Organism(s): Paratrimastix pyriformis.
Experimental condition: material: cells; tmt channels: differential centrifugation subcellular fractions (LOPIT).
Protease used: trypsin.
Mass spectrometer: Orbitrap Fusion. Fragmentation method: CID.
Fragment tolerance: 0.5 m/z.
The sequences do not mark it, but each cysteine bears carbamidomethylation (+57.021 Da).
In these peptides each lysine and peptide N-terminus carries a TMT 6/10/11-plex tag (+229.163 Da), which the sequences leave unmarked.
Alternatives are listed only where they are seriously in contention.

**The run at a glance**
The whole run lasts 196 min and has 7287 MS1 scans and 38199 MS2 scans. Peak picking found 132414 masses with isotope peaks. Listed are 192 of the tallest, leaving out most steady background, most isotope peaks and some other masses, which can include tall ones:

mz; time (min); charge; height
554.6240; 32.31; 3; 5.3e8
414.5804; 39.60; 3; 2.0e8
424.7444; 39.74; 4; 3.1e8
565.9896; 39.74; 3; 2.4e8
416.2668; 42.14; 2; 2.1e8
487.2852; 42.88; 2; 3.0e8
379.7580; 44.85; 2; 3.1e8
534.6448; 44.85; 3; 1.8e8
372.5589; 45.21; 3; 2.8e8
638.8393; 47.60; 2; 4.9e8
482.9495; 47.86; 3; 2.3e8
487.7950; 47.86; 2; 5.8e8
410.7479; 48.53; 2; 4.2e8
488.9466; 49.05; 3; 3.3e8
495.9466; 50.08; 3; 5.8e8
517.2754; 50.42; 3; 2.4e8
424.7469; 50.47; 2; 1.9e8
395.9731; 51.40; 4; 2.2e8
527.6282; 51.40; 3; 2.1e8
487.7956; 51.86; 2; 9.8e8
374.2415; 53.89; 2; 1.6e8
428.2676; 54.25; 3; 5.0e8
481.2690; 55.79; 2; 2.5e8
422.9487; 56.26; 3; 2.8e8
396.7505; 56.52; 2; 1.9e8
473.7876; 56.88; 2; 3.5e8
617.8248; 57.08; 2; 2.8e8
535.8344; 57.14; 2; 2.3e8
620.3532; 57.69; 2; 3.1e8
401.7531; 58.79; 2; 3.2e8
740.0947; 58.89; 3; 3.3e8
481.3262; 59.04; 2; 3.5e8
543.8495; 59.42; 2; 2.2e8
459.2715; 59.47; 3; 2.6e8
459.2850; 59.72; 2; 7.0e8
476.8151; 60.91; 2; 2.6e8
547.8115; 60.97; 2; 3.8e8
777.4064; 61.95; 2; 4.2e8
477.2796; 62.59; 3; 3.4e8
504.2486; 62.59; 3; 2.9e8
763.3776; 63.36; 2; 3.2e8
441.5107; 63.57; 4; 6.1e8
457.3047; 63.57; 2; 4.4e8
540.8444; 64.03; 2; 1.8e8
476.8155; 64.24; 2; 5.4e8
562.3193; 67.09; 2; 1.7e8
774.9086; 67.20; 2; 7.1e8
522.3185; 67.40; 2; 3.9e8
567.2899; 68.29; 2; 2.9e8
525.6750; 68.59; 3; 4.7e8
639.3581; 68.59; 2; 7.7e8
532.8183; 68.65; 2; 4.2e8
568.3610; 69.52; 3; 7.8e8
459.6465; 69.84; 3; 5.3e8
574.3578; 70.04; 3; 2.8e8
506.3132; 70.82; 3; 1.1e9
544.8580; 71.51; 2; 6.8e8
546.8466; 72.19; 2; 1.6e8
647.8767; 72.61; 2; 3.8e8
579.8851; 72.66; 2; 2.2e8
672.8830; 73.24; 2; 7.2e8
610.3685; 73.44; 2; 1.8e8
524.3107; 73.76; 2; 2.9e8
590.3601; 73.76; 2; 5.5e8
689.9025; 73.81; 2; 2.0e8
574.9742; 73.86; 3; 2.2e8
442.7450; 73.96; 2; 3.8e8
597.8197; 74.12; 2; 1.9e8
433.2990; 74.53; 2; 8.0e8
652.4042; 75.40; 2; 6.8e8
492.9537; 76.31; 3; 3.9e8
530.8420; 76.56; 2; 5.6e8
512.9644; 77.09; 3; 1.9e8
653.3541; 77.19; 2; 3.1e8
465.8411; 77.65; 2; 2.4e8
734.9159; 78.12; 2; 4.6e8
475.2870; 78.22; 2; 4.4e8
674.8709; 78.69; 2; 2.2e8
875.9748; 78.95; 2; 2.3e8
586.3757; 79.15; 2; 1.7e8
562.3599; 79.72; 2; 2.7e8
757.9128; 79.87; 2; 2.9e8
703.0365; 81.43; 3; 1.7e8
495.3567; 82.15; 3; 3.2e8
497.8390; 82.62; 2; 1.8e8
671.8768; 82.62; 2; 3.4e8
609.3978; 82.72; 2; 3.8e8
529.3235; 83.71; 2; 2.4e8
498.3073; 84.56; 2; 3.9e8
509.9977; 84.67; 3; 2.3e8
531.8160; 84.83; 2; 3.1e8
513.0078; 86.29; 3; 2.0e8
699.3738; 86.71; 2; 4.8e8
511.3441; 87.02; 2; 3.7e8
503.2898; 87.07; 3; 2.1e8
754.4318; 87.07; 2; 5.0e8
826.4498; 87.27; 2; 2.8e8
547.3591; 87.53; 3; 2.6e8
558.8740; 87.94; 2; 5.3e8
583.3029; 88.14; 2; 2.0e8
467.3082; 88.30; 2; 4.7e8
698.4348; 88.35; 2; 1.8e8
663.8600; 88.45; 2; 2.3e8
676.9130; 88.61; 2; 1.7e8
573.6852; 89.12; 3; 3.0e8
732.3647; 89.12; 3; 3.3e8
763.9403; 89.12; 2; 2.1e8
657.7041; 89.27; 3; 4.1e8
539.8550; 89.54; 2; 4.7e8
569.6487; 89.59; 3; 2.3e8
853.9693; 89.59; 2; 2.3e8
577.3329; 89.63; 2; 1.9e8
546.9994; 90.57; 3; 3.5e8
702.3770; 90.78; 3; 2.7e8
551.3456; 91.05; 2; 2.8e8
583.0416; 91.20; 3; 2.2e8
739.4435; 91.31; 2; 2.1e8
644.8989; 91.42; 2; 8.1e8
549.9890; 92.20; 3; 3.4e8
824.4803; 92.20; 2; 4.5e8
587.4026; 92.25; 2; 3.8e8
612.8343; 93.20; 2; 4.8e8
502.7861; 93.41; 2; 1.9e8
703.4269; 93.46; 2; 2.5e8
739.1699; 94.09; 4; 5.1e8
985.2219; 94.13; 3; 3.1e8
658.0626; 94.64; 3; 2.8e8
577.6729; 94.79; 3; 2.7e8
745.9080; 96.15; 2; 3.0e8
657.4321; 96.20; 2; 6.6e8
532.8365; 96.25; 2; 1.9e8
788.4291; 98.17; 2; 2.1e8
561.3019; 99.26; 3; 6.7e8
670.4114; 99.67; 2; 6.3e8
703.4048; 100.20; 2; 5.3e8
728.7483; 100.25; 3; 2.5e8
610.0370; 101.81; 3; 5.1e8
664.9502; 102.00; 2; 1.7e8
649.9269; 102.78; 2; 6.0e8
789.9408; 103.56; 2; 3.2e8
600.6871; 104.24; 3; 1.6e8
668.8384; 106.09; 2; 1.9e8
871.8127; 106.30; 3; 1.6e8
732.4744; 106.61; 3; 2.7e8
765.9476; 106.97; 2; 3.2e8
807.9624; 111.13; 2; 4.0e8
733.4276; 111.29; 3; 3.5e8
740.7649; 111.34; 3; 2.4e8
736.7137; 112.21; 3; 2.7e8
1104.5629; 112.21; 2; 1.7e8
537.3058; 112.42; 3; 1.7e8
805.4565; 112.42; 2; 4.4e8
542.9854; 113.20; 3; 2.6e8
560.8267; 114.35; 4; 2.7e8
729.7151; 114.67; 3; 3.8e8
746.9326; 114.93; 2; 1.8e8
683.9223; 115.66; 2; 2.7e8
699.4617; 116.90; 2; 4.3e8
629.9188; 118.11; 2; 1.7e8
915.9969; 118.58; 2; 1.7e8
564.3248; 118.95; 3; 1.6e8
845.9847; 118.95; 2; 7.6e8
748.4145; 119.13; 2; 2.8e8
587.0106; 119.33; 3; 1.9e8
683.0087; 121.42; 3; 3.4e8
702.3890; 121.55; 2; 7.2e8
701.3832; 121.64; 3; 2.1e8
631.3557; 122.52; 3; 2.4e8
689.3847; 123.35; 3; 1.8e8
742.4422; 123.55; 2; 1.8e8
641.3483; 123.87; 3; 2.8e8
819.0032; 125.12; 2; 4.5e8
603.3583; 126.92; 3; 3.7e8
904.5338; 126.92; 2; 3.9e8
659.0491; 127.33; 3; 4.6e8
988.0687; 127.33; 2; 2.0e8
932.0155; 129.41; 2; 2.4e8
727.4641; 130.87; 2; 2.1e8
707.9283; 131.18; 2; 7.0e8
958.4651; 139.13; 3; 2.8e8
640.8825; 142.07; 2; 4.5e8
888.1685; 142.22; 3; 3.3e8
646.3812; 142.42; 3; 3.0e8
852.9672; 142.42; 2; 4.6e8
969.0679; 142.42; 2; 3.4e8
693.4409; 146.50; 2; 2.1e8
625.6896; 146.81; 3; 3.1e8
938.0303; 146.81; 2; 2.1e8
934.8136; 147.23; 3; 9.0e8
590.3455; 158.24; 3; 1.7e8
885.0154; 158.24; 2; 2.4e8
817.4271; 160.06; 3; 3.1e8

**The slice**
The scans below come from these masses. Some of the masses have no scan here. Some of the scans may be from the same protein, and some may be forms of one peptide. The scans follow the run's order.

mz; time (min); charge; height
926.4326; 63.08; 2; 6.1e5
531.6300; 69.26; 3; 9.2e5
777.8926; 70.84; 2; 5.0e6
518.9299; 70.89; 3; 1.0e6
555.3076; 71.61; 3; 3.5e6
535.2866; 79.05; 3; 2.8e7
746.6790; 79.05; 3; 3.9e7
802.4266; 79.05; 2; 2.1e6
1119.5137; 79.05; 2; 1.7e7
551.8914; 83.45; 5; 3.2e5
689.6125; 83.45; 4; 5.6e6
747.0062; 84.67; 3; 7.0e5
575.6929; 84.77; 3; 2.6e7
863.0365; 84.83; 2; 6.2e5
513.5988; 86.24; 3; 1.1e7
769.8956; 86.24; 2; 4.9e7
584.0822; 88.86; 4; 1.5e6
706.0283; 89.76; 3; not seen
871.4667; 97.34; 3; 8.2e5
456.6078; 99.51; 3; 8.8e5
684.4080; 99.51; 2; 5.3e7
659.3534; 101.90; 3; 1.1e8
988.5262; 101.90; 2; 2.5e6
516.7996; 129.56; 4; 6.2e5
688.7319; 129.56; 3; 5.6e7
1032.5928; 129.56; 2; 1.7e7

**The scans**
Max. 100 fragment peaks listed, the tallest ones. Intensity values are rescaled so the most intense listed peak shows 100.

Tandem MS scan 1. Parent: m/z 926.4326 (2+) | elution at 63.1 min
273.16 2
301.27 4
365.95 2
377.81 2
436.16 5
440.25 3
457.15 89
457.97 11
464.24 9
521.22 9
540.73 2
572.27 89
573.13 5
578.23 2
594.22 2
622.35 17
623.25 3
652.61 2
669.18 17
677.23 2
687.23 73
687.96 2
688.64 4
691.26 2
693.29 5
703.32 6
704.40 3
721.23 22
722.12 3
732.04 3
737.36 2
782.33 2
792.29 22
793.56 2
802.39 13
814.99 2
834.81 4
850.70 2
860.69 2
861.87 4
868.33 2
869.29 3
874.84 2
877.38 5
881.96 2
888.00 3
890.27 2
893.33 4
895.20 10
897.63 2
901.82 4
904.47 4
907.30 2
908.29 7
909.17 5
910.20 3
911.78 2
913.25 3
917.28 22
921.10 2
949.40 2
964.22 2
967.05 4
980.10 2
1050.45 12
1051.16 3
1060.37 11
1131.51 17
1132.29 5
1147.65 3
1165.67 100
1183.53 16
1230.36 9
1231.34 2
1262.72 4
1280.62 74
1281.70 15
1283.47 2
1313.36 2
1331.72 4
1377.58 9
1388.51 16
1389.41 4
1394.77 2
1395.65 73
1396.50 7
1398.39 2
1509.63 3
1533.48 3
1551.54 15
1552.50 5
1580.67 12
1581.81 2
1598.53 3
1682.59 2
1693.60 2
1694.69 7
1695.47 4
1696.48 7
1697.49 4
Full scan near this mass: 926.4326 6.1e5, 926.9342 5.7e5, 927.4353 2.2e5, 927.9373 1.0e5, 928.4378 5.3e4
Likeliest peptide: AYGTVAEEDN(deam)DGGAPR (99%)
Protein: YgeY family selenium metabolism-linked hydrolase (PAPYR_7431, A0ABQ8UGZ3)
What each peak is:
  273.16 a1
  301.27 b1
  436.16 a2
  440.25 y5-NH3
  457.15 y5
  457.97 y5 13C
  464.24 b2
  521.22 b3
  572.27 y6
  573.13 y6 13C
  594.22 a4
  622.35 b4
  623.25 b4 13C
  669.18 y7-H2O
  687.23 y7
  693.29 a5
  703.32 b5-H2O
  704.40 b5-H2O 13C
  721.23 b5
  722.12 b5 13C
  792.29 b6
  802.39 y8
  893.33 a7
  913.25 y9-H2O
  917.28 prec-H2O++
  1050.45 b8
  1060.37 y10
  1131.51 y11
  1147.65 b9-H2O
  1165.67 b9
  1230.36 y12
  1231.34 y12 13C
  1280.62 b10
  1281.70 b10 13C
  1331.72 y13
  1377.58 b11-H2O
  1388.51 y14
  1389.41 y14 13C
  1395.65 b11
  1396.50 b11 13C
  1509.63 b13
  1533.48 y15-H2O
  1551.54 y15
  1552.50 y15 13C
  1580.67 b14
  1581.81 b14 13C

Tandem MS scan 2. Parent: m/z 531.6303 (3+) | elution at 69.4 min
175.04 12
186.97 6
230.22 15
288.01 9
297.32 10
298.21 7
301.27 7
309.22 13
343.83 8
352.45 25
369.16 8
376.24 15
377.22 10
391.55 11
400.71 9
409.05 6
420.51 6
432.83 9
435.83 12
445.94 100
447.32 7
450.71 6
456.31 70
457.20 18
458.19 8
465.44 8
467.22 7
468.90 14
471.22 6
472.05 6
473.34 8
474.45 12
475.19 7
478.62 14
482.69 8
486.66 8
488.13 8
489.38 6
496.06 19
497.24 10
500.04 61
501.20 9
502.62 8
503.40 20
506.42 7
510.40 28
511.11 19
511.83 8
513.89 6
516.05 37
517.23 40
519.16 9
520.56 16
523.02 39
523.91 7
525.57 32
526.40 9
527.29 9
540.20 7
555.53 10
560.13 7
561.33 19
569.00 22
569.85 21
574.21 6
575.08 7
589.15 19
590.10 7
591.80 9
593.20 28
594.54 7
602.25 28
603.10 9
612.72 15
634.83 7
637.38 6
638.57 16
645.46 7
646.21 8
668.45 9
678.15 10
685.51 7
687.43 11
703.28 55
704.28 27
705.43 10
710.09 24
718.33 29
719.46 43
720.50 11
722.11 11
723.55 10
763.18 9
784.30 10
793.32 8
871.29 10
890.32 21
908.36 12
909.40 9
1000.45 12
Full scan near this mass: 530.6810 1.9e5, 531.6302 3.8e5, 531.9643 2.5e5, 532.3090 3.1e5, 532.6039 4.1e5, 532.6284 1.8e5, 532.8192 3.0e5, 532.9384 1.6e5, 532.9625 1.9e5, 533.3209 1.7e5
Likeliest peptide: SWVTPAEHPAIR (99%)
Protein: YgeY family selenium metabolism-linked hydrolase (PAPYR_7431, A0ABQ8UGZ3)
What each peak is:
  175.04 y1
  288.01 y2
  445.94 y8++
  456.31 y4
  457.20 y4 13C
  475.19 a2
  525.57 prec-H2O+++
  574.21 a3
  593.20 y5
  602.25 b3
  603.10 b3 13C
  703.28 b4
  704.28 b4 13C
  710.09 b11++
  793.32 y7
  871.29 b6
  890.32 y8
  1000.45 b7

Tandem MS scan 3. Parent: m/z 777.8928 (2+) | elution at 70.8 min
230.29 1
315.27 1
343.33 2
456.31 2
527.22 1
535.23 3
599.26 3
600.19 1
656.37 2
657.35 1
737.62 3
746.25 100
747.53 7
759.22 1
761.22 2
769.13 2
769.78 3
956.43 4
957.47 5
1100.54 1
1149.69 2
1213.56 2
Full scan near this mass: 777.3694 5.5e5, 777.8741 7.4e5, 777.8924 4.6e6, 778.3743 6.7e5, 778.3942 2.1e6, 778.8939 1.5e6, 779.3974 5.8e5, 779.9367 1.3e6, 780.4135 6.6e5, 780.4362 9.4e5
Likeliest peptide: IIAEANDM(ox)YNR (90%)
Protein: YgeY family selenium metabolism-linked hydrolase (PAPYR_7431, A0ABQ8UGZ3)
What each peak is:
  315.27 a1
  343.33 b1
  456.31 b2
  599.26 y4
  600.19 y4 13C
  656.37 b4
  657.35 b4 13C
  956.43 b7

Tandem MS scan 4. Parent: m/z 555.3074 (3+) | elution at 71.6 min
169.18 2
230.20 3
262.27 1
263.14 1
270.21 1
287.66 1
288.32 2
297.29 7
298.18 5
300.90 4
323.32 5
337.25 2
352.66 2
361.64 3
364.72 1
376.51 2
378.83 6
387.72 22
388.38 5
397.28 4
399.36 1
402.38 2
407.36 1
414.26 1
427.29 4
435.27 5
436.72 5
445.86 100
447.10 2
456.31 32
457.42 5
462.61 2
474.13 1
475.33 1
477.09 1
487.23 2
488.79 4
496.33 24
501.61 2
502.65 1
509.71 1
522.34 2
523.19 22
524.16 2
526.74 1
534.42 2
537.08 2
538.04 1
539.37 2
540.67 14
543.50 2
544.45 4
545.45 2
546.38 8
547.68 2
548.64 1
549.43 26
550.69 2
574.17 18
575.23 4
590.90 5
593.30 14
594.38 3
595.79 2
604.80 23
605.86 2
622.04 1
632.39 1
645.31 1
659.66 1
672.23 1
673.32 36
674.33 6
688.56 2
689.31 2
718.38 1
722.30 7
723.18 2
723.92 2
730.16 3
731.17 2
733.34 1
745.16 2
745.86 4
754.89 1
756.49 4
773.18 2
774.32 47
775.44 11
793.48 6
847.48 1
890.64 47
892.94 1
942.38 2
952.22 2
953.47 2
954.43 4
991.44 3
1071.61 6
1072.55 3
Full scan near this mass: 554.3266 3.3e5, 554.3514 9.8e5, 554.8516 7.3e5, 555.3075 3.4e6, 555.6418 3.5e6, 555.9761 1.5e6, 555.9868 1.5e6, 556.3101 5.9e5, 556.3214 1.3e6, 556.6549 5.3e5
Relative to scan 2, the neutral mass is about 71.03 Da heavier. Shared peaks include that scan's y2, y4, y5, y7, y8 and y8++. Moved by the same mass: scan 2's b3 to 673.32 (b4 here), b4 to 774.32 (b5 here), b7 to 1071.61 (b8 here).
Likeliest peptide: ASWVTPAEHPAIR (99%)
Protein: YgeY family selenium metabolism-linked hydrolase (PAPYR_7431, A0ABQ8UGZ3)
What each peak is:
  288.32 y2
  361.64 y6++
  387.72 b5++
  397.28 y7++
  445.86 y8++
  456.31 y4
  457.42 y4 13C
  496.33 y9++
  549.43 prec-H2O+++
  574.17 b3
  593.30 y5
  594.38 y5 13C
  604.80 b9++
  673.32 b4
  674.33 b4 13C
  722.30 y6
  723.18 y6 13C
  756.49 b5-H2O
  774.32 b5
  775.44 b5 13C
  793.48 y7
  890.64 y8
  991.44 y9
  1071.61 b8

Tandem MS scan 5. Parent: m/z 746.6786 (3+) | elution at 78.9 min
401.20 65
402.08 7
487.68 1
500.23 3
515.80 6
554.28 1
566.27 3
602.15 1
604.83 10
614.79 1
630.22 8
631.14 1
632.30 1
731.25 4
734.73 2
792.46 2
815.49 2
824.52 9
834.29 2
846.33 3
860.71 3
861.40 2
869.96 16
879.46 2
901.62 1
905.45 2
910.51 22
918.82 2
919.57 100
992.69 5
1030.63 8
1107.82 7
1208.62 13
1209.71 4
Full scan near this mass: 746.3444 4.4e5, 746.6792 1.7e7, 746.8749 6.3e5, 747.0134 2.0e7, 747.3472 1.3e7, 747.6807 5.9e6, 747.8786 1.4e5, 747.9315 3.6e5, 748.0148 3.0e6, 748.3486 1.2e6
Likeliest peptide: VTSDCSLDTPSDCAVPER (99%)
Protein: YgeY family selenium metabolism-linked hydrolase (PAPYR_7431, A0ABQ8UGZ3)
What each peak is:
  401.20 y3
  402.08 y3 13C
  500.23 y4
  515.80 y9++
  566.27 y10++
  604.83 b9++
  731.25 y6
  792.46 b5
  834.29 b13++
  846.33 y7
  869.96 b14++
  879.46 b6
  910.51 b15-H2O++
  919.57 b15++
  992.69 b7
  1030.63 y9
  1208.62 b9
  1209.71 b9 13C

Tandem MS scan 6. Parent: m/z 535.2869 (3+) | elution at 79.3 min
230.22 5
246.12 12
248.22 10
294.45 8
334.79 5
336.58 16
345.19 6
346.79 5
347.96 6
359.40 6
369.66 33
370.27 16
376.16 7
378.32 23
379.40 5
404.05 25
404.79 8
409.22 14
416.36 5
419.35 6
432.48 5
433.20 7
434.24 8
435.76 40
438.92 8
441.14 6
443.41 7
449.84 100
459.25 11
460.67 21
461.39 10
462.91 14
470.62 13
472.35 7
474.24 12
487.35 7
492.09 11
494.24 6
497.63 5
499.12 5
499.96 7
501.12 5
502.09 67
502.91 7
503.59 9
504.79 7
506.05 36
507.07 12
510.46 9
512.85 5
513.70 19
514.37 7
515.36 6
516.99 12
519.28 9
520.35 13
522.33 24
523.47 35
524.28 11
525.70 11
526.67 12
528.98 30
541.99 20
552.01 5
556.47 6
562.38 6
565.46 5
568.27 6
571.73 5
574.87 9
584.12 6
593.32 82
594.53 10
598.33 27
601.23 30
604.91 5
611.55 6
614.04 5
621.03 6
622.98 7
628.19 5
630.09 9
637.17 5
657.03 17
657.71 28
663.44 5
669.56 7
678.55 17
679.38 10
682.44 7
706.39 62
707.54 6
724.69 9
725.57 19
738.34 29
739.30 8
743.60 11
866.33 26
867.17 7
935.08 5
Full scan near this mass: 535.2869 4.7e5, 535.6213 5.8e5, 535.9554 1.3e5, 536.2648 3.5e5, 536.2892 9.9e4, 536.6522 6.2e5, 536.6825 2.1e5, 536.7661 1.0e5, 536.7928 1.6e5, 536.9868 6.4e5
Likeliest peptide: EIEHCLALYAR (99%)
Protein: YgeY family selenium metabolism-linked hydrolase (PAPYR_7431, A0ABQ8UGZ3)
What each peak is:
  246.12 y2
  369.66 b4++
  409.22 y3
  449.84 b5++
  472.35 b2
  502.09 y8++
  506.05 b6++
  522.33 y4
  541.99 b7++
  593.32 y5
  598.33 b8++
  601.23 b3
  706.39 y6
  707.54 y6 13C
  738.34 b4
  739.30 b4 13C
  866.33 y7
  867.17 y7 13C

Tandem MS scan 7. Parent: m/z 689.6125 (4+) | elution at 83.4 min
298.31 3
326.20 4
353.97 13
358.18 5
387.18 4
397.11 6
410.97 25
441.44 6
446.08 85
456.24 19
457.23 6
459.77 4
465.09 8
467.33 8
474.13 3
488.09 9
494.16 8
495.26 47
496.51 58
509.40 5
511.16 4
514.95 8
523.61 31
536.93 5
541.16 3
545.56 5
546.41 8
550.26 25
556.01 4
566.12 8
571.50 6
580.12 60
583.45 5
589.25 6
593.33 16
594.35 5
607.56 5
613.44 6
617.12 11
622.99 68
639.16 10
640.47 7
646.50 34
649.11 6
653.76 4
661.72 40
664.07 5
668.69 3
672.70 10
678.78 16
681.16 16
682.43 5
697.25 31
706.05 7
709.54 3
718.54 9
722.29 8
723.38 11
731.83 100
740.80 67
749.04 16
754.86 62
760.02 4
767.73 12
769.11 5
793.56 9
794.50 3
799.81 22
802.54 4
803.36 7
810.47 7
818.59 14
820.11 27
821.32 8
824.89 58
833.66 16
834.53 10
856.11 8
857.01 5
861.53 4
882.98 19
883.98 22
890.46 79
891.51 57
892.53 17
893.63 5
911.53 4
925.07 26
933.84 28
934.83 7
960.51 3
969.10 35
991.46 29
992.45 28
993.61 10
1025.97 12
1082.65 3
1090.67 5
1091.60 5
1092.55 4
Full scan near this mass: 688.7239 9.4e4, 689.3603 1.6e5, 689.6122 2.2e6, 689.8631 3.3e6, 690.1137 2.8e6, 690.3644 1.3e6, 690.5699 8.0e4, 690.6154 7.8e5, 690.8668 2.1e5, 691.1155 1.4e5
Against scan 4, the neutral mass is about 1091.52 Da heavier. Shared peaks include scan 4's y4, y5, y6, y7, y8, y9 and y9++. Shifted by that mass, divided by the ion's charge: scan 4's b5++ to 933.84 (b15++ here).
Likeliest peptide: GAHPNNPQIYASWVTPAEHPAIR (99%)
Protein: YgeY family selenium metabolism-linked hydrolase (PAPYR_7431, A0ABQ8UGZ3)
What each peak is:
  353.97 b5++
  358.18 b2
  410.97 b6++
  456.24 y4
  457.23 y4 13C
  467.33 a3
  495.26 b3
  496.51 y9++
  523.61 b8++
  580.12 b9++
  593.33 y5
  594.35 y5 13C
  639.16 y11++
  661.72 b10++
  682.43 y12++
  697.25 b11++
  722.29 y6
  740.80 b12++
  793.56 y7
  794.50 y7 13C
  799.81 y14++ or b20+++
  833.66 b13++
  856.11 y15++
  882.98 b14++
  890.46 y8
  891.51 y8 13C
  933.84 b15++
  991.46 y9
  1025.97 y18++
  1090.67 y10

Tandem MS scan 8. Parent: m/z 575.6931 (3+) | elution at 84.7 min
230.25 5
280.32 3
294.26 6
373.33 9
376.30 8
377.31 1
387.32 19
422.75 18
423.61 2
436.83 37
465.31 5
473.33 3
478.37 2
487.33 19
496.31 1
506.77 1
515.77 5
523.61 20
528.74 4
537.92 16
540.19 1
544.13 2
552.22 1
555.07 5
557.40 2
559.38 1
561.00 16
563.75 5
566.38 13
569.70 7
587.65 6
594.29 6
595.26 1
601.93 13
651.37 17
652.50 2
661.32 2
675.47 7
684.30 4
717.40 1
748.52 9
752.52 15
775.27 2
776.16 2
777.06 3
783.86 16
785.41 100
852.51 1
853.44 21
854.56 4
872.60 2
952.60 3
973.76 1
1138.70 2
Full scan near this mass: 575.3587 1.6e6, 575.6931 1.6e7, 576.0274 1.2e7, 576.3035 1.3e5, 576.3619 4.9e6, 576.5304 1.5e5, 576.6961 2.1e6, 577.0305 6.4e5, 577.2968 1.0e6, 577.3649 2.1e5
Likeliest peptide: KWVTTGAFK (99%)
Protein: YgeY family selenium metabolism-linked hydrolase (PAPYR_7431, A0ABQ8UGZ3)
What each peak is:
  294.26 b1++
  376.30 y1
  377.31 y1 13C
  387.32 b2++
  436.83 b3++
  478.37 b4-H2O++
  487.33 b4++
  523.61 y2
  537.92 b5++
  557.40 b6-H2O++
  561.00 y8-H2O++
  566.38 b6++
  587.65 b1
  594.29 y3
  595.26 y3 13C
  601.93 b7++
  651.37 y4
  652.50 y4 13C
  675.47 b8++
  752.52 y5
  853.44 y6
  872.60 b3
  952.60 y7
  1138.70 y8

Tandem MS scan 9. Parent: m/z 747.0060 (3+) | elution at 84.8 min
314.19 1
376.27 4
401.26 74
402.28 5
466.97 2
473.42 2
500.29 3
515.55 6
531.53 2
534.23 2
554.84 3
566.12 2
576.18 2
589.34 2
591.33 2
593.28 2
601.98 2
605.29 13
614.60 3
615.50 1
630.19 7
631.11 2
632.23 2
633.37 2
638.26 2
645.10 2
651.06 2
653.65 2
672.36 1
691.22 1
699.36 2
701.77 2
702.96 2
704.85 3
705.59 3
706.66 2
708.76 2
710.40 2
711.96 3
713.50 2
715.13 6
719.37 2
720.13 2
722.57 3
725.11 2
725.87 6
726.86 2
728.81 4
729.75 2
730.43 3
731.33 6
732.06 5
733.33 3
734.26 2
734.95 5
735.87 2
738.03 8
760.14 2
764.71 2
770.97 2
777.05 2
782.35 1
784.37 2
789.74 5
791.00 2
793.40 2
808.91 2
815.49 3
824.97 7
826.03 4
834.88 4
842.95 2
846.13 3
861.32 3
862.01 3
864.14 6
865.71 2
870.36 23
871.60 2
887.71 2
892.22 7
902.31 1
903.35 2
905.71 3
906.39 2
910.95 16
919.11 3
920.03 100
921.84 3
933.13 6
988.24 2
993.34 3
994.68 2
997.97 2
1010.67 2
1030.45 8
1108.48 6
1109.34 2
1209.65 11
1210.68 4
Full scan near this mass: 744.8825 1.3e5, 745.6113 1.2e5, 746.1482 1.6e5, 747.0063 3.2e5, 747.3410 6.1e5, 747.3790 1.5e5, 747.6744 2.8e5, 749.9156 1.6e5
Likeliest peptide: VTSDCSLDTPSDCAVPER via the M+1 peak (90%)
Protein: YgeY family selenium metabolism-linked hydrolase (PAPYR_7431, A0ABQ8UGZ3)
What each peak is:
  401.26 y3
  500.29 y4
  632.23 b4
  731.33 y6
  870.36 b14++
  1030.45 y9

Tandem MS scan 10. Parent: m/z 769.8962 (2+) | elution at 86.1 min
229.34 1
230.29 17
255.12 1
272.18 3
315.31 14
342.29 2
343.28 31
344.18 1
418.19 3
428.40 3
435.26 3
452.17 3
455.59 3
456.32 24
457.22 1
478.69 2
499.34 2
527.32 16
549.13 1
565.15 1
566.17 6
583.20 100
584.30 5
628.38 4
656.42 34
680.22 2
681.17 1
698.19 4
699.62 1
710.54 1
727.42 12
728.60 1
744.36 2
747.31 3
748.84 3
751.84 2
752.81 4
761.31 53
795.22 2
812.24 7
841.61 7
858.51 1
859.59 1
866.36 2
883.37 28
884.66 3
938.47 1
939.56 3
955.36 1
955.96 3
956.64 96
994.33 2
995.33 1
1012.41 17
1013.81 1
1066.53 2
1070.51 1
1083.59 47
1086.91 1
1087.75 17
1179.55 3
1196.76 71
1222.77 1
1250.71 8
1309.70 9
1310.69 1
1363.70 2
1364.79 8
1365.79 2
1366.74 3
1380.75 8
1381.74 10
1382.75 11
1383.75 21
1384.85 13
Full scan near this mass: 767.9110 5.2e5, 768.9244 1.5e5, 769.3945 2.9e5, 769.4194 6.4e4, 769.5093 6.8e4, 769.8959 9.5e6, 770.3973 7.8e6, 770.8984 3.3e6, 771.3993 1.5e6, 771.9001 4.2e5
Compared with scan 3, the neutral mass is about 15.99 Da lighter. Recurring here: that scan's b1, b2, b4 and b7. Shifted by that mass: that scan's y4 to 583.20.
Likeliest peptide: IIAEANDMYNR (99%)
Protein: YgeY family selenium metabolism-linked hydrolase (PAPYR_7431, A0ABQ8UGZ3)
What each peak is:
  272.18 y2-NH3
  315.31 a1
  343.28 b1
  428.40 a2
  435.26 y3-NH3
  452.17 y3
  456.32 b2
  457.22 b2 13C
  527.32 b3
  566.17 y4-NH3
  583.20 y4
  584.30 y4 13C
  628.38 a4
  656.42 b4
  698.19 y5
  727.42 b5
  728.60 b5 13C
  761.31 prec-H2O++
  812.24 y6
  841.61 b6
  883.37 y7
  939.56 b7-NH3
  956.64 b7
  994.33 y8-H2O
  1012.41 y8
  1083.59 y9
  1087.75 b8
  1179.55 y10-NH3
  1196.76 y10
  1250.71 b9
  1364.79 b10
  1365.79 b10 13C

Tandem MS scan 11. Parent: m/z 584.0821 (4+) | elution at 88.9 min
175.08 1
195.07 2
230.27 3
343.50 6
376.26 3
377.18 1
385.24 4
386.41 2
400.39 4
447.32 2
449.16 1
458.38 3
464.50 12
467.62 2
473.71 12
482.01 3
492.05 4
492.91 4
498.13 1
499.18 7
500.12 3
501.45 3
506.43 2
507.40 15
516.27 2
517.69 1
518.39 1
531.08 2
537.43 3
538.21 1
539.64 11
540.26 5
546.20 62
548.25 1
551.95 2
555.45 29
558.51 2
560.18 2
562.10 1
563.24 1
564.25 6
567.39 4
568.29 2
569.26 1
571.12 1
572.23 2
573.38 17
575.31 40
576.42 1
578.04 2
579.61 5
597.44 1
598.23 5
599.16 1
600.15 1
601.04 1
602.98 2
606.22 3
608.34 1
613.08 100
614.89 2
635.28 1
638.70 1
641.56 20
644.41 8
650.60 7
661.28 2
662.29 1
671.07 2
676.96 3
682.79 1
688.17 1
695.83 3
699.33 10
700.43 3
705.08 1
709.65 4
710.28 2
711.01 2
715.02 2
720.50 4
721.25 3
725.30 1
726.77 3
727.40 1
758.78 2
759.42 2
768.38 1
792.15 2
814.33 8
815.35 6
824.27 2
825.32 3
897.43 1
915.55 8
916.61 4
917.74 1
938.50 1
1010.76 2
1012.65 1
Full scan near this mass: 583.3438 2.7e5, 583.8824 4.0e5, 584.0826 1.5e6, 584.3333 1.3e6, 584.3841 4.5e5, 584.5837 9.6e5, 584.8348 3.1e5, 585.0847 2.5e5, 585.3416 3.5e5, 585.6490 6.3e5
Likeliest peptide: KVIYFDGHTDTVNPLR (99%)
Protein: YgeY family selenium metabolism-linked hydrolase (PAPYR_7431, A0ABQ8UGZ3)
What each peak is:
  385.24 y3
  473.71 b8+++
  499.18 y4
  500.12 y4 13C
  507.40 b9+++
  539.64 b10-H2O+++
  555.45 b5++ or y10++
  573.38 b11-H2O+++
  598.23 y5
  599.16 y5 13C
  613.08 y11++ or b6++
  641.56 b7++
  699.33 y6
  700.43 y6 13C
  814.33 y7
  915.55 y8
  916.61 y8 13C

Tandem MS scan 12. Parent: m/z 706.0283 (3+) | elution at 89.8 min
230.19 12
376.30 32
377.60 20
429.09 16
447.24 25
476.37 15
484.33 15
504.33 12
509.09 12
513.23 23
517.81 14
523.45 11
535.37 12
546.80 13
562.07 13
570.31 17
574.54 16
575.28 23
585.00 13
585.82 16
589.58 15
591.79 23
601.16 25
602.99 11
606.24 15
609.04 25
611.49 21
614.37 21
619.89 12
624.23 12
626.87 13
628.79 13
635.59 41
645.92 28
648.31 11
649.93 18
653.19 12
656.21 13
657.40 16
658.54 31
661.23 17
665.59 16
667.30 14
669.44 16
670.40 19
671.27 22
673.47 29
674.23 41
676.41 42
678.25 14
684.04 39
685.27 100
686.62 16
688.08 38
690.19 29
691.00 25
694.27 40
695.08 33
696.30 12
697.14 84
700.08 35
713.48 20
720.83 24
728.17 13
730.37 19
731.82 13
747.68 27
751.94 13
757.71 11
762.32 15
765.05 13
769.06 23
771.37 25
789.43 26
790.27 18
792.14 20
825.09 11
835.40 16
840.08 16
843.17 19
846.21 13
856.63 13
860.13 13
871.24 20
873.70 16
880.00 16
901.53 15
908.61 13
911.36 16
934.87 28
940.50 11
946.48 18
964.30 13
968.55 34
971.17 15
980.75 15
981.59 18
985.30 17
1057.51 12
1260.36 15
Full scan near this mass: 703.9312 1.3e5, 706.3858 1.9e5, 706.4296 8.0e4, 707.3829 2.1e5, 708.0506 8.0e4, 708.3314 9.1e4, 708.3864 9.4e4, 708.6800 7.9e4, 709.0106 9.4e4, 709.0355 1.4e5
Likeliest peptide: AMFGFGAGYEQNTHK (99%)
Protein: YgeY family selenium metabolism-linked hydrolase (PAPYR_7431, A0ABQ8UGZ3)
What each peak is:
  376.30 y1
  513.23 y2
  614.37 y3
  667.30 y10++
  700.08 prec-H2O+++
  751.94 b12++
  843.17 y13++
  856.63 y5
  871.24 b14++
  908.61 y14++
  911.36 b7
  968.55 b8

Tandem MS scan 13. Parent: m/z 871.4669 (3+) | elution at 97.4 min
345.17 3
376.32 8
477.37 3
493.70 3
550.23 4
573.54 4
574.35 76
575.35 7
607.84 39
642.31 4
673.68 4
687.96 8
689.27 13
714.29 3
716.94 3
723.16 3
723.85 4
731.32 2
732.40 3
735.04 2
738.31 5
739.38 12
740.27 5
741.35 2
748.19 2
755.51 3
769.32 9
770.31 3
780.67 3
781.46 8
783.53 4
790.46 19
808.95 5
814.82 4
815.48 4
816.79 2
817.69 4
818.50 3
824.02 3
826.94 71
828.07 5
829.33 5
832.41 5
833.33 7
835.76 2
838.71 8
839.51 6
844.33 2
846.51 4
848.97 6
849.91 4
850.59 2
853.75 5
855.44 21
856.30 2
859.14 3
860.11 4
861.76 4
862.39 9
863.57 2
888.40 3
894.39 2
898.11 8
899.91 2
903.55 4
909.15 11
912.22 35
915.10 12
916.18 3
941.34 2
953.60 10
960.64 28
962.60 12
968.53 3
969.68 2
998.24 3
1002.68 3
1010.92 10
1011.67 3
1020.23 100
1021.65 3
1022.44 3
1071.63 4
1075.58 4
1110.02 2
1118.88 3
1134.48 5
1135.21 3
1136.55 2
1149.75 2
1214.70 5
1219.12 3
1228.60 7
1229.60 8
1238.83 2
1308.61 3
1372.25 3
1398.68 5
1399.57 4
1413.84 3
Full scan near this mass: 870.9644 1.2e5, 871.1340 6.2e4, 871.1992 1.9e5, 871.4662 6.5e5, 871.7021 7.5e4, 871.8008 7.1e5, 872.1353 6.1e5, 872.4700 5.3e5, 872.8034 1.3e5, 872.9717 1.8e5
Likeliest peptide: DKIGGGIDCYDGLTDPTK (99%)
Protein: YgeY family selenium metabolism-linked hydrolase (PAPYR_7431, A0ABQ8UGZ3)
What each peak is:
  345.17 b1
  376.32 y1
  477.37 y2
  574.35 y3
  575.35 y3 13C
  607.84 b8++
  687.96 b9++
  689.27 y4
  769.32 b10++
  790.46 y5
  815.48 b3
  826.94 b11++
  855.44 b12++
  862.39 y14-NH3++ or y14-H2O++
  903.55 y6
  912.22 b13++
  953.60 b14-H2O++
  960.64 y7
  962.60 b14++
  1010.92 b15-H2O++
  1020.23 b15++
  1075.58 y8
  1214.70 b8
  1398.68 y10
  1399.57 y10 13C

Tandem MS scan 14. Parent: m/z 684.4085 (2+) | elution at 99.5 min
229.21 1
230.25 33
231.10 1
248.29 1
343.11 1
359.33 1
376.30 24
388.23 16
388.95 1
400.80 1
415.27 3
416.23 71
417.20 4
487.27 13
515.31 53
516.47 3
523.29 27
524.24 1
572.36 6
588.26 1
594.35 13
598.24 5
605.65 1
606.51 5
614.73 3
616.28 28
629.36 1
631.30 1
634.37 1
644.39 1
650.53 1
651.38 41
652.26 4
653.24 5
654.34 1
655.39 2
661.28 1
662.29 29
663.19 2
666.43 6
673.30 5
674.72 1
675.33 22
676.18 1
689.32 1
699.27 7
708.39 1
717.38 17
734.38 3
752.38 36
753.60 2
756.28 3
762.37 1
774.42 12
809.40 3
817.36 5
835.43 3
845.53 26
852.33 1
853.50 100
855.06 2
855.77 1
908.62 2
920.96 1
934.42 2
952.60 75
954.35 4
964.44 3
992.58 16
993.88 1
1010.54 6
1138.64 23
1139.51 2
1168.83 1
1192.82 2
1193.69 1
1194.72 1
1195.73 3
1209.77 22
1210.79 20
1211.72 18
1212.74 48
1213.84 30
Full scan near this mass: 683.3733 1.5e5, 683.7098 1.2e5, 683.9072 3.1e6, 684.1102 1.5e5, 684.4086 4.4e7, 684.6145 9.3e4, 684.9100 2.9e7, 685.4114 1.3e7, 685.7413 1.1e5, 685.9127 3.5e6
Against scan 8, this peptide measures about 357.26 Da lighter. The peaks in common include that scan's y1, y2, y3, y4, y5, y6 and y7. Shifted by that mass: scan 8's b3 to 515.31 (b2 here).
Likeliest peptide: WVTTGAFK (99%)
Protein: YgeY family selenium metabolism-linked hydrolase (PAPYR_7431, A0ABQ8UGZ3)
What each peak is:
  376.30 y1
  388.23 a1
  416.23 b1
  417.20 b1 13C
  487.27 a2
  515.31 b2
  516.47 b2 13C
  523.29 y2
  524.24 y2 13C
  594.35 y3
  598.24 b3-H2O
  616.28 b3
  651.38 y4
  652.26 y4 13C
  675.33 prec-H2O++
  699.27 b4-H2O
  717.38 b4
  734.38 y5-H2O
  752.38 y5
  756.28 b5-H2O
  774.42 b5
  835.43 y6-H2O
  845.53 b6
  853.50 y6
  952.60 y7
  964.44 a7
  992.58 b7

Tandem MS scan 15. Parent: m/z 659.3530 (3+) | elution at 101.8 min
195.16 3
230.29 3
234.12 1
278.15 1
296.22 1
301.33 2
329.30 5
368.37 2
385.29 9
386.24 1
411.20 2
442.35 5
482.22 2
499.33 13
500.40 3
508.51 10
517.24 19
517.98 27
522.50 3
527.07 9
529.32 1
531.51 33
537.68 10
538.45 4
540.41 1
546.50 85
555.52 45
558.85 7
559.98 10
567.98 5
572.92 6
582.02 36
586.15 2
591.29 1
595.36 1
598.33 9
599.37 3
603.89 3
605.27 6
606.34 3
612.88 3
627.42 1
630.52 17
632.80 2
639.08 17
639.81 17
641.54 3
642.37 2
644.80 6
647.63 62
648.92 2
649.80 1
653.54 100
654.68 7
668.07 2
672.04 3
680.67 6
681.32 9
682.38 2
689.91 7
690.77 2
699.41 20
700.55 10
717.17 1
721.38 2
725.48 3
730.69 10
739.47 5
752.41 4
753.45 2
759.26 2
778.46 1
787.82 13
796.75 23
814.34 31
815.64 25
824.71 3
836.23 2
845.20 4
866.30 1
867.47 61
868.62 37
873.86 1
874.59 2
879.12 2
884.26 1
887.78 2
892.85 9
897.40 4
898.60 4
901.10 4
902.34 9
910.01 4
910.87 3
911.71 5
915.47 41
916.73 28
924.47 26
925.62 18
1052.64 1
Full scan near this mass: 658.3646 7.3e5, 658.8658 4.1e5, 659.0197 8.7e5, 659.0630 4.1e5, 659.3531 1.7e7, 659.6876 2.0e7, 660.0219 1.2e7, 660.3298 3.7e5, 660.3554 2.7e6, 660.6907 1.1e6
Relative to scan 11, the neutral mass is about 357.26 Da lighter. The peaks in common include scan 11's y3, y4, y5, y6, y7 and y8.
Likeliest peptide: VIYFDGHTDTVNPLR (99%)
Protein: YgeY family selenium metabolism-linked hydrolase (PAPYR_7431, A0ABQ8UGZ3)
What each peak is:
  329.30 b1
  385.29 y3
  386.24 y3 13C
  442.35 b2
  499.33 y4
  500.40 y4 13C
  517.98 y9-H2O++
  527.07 y9++
  531.51 b7++
  555.52 y10++
  582.02 b8++
  598.33 y5
  599.37 y5 13C
  612.88 y11++
  630.52 b9-H2O++
  639.81 b9++
  653.54 prec-H2O+++
  689.91 b10++
  699.41 y6
  700.55 y6 13C
  739.47 b11++
  752.41 b4
  753.45 b4 13C
  796.75 b12++
  814.34 y7
  867.47 b5
  868.62 b5 13C
  915.47 y8
  924.47 b6
  925.62 b6 13C

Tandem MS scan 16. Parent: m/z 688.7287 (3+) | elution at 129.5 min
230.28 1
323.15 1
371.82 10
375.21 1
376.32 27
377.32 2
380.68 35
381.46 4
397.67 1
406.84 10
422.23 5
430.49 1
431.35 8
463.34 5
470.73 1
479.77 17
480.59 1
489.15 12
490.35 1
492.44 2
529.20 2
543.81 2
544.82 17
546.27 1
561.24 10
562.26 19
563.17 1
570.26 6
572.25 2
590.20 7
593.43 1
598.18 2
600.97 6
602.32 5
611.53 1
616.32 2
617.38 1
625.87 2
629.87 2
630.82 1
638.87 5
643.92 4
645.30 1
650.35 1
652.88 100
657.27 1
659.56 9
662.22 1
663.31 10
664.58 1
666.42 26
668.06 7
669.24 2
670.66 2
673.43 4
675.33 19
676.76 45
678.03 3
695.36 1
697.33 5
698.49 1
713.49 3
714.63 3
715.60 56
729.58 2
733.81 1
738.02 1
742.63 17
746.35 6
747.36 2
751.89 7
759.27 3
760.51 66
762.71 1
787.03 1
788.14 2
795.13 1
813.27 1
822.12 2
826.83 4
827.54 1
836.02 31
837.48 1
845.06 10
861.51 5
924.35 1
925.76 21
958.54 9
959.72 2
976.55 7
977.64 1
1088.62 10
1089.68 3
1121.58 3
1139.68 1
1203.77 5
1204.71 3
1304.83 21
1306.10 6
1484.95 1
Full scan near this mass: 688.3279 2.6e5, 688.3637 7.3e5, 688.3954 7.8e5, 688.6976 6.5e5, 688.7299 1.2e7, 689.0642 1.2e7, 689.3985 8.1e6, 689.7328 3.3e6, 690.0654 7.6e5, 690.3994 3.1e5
Likeliest peptide: VTVSVPLYDTPTWK (99%)
Protein: YgeY family selenium metabolism-linked hydrolase (PAPYR_7431, A0ABQ8UGZ3)
What each peak is:
  376.32 y1
  377.32 y1 13C
  380.68 y4++
  406.84 b6++
  431.35 y5++
  463.34 b7++
  489.15 y6++
  529.20 b3
  544.82 b8++
  562.26 y2
  563.17 y2 13C
  570.26 y7++
  602.32 b9++
  616.32 b4
  617.38 b4 13C
  643.92 b10-H2O++
  652.88 b10++
  663.31 y3
  666.42 y9-H2O++
  675.33 y9++
  715.60 b5
  742.63 y4-H2O
  751.89 b12++
  760.51 y4
  836.02 b13-H2O++
  845.06 b13++
  861.51 y5
  925.76 b7
  958.54 y6-H2O
  959.72 y6-H2O 13C
  976.55 y6
  977.64 y6 13C
  1088.62 b8
  1089.68 b8 13C
  1121.58 y7-H2O
  1203.77 b9
  1204.71 b9 13C
  1304.83 b10

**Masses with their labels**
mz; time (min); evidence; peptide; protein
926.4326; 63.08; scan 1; AYGTVAEEDN(deam)DGGAPR; YgeY family selenium metabolism-linked hydrolase (A0ABQ8UGZ3)
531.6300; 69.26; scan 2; SWVTPAEHPAIR; YgeY family selenium metabolism-linked hydrolase (A0ABQ8UGZ3)
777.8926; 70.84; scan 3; IIAEANDM(ox)YNR; YgeY family selenium metabolism-linked hydrolase (A0ABQ8UGZ3)
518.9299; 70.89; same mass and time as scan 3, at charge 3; IIAEANDM(ox)YNR; YgeY family selenium metabolism-linked hydrolase (A0ABQ8UGZ3)
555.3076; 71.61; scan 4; ASWVTPAEHPAIR; YgeY family selenium metabolism-linked hydrolase (A0ABQ8UGZ3)
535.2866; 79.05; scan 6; EIEHCLALYAR; YgeY family selenium metabolism-linked hydrolase (A0ABQ8UGZ3)
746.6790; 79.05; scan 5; VTSDCSLDTPSDCAVPER; YgeY family selenium metabolism-linked hydrolase (A0ABQ8UGZ3)
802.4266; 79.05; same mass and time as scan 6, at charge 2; EIEHCLALYAR; YgeY family selenium metabolism-linked hydrolase (A0ABQ8UGZ3)
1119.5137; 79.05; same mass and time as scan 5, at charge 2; VTSDCSLDTPSDCAVPER; YgeY family selenium metabolism-linked hydrolase (A0ABQ8UGZ3)
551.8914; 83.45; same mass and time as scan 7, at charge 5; GAHPNNPQIYASWVTPAEHPAIR; YgeY family selenium metabolism-linked hydrolase (A0ABQ8UGZ3)
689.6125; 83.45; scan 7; GAHPNNPQIYASWVTPAEHPAIR; YgeY family selenium metabolism-linked hydrolase (A0ABQ8UGZ3)
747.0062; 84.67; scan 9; VTSDCSLDTPSDCAVPER via the M+1 peak; YgeY family selenium metabolism-linked hydrolase (A0ABQ8UGZ3)
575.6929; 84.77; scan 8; KWVTTGAFK; YgeY family selenium metabolism-linked hydrolase (A0ABQ8UGZ3)
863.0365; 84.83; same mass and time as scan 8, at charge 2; KWVTTGAFK; YgeY family selenium metabolism-linked hydrolase (A0ABQ8UGZ3)
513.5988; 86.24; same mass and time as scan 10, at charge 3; IIAEANDMYNR; YgeY family selenium metabolism-linked hydrolase (A0ABQ8UGZ3)
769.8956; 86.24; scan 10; IIAEANDMYNR; YgeY family selenium metabolism-linked hydrolase (A0ABQ8UGZ3)
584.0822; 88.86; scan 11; KVIYFDGHTDTVNPLR; YgeY family selenium metabolism-linked hydrolase (A0ABQ8UGZ3)
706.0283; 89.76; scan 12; AMFGFGAGYEQNTHK; YgeY family selenium metabolism-linked hydrolase (A0ABQ8UGZ3)
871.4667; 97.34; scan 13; DKIGGGIDCYDGLTDPTK; YgeY family selenium metabolism-linked hydrolase (A0ABQ8UGZ3)
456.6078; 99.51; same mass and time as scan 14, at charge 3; WVTTGAFK; YgeY family selenium metabolism-linked hydrolase (A0ABQ8UGZ3)
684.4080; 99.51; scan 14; WVTTGAFK; YgeY family selenium metabolism-linked hydrolase (A0ABQ8UGZ3)
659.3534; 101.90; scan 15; VIYFDGHTDTVNPLR; YgeY family selenium metabolism-linked hydrolase (A0ABQ8UGZ3)
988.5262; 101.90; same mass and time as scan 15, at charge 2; VIYFDGHTDTVNPLR; YgeY family selenium metabolism-linked hydrolase (A0ABQ8UGZ3)
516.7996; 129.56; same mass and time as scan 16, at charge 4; VTVSVPLYDTPTWK; YgeY family selenium metabolism-linked hydrolase (A0ABQ8UGZ3)
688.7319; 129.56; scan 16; VTVSVPLYDTPTWK; YgeY family selenium metabolism-linked hydrolase (A0ABQ8UGZ3)
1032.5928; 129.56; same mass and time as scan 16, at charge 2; VTVSVPLYDTPTWK; YgeY family selenium metabolism-linked hydrolase (A0ABQ8UGZ3)

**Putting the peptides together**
- Scans 1, 2, 3, 4, 5, 6, 7, 8, 9, 10, 11, 12, 13, 14, 15 and 16: 14 peptides of YgeY family selenium metabolism-linked hydrolase (PAPYR_7431, A0ABQ8UGZ3). These scans cover residues 99-114, 119-136, 197-212, 284-294, 310-327, 365-401, 460-468, 471-485 and 494-504 of its 519 residues.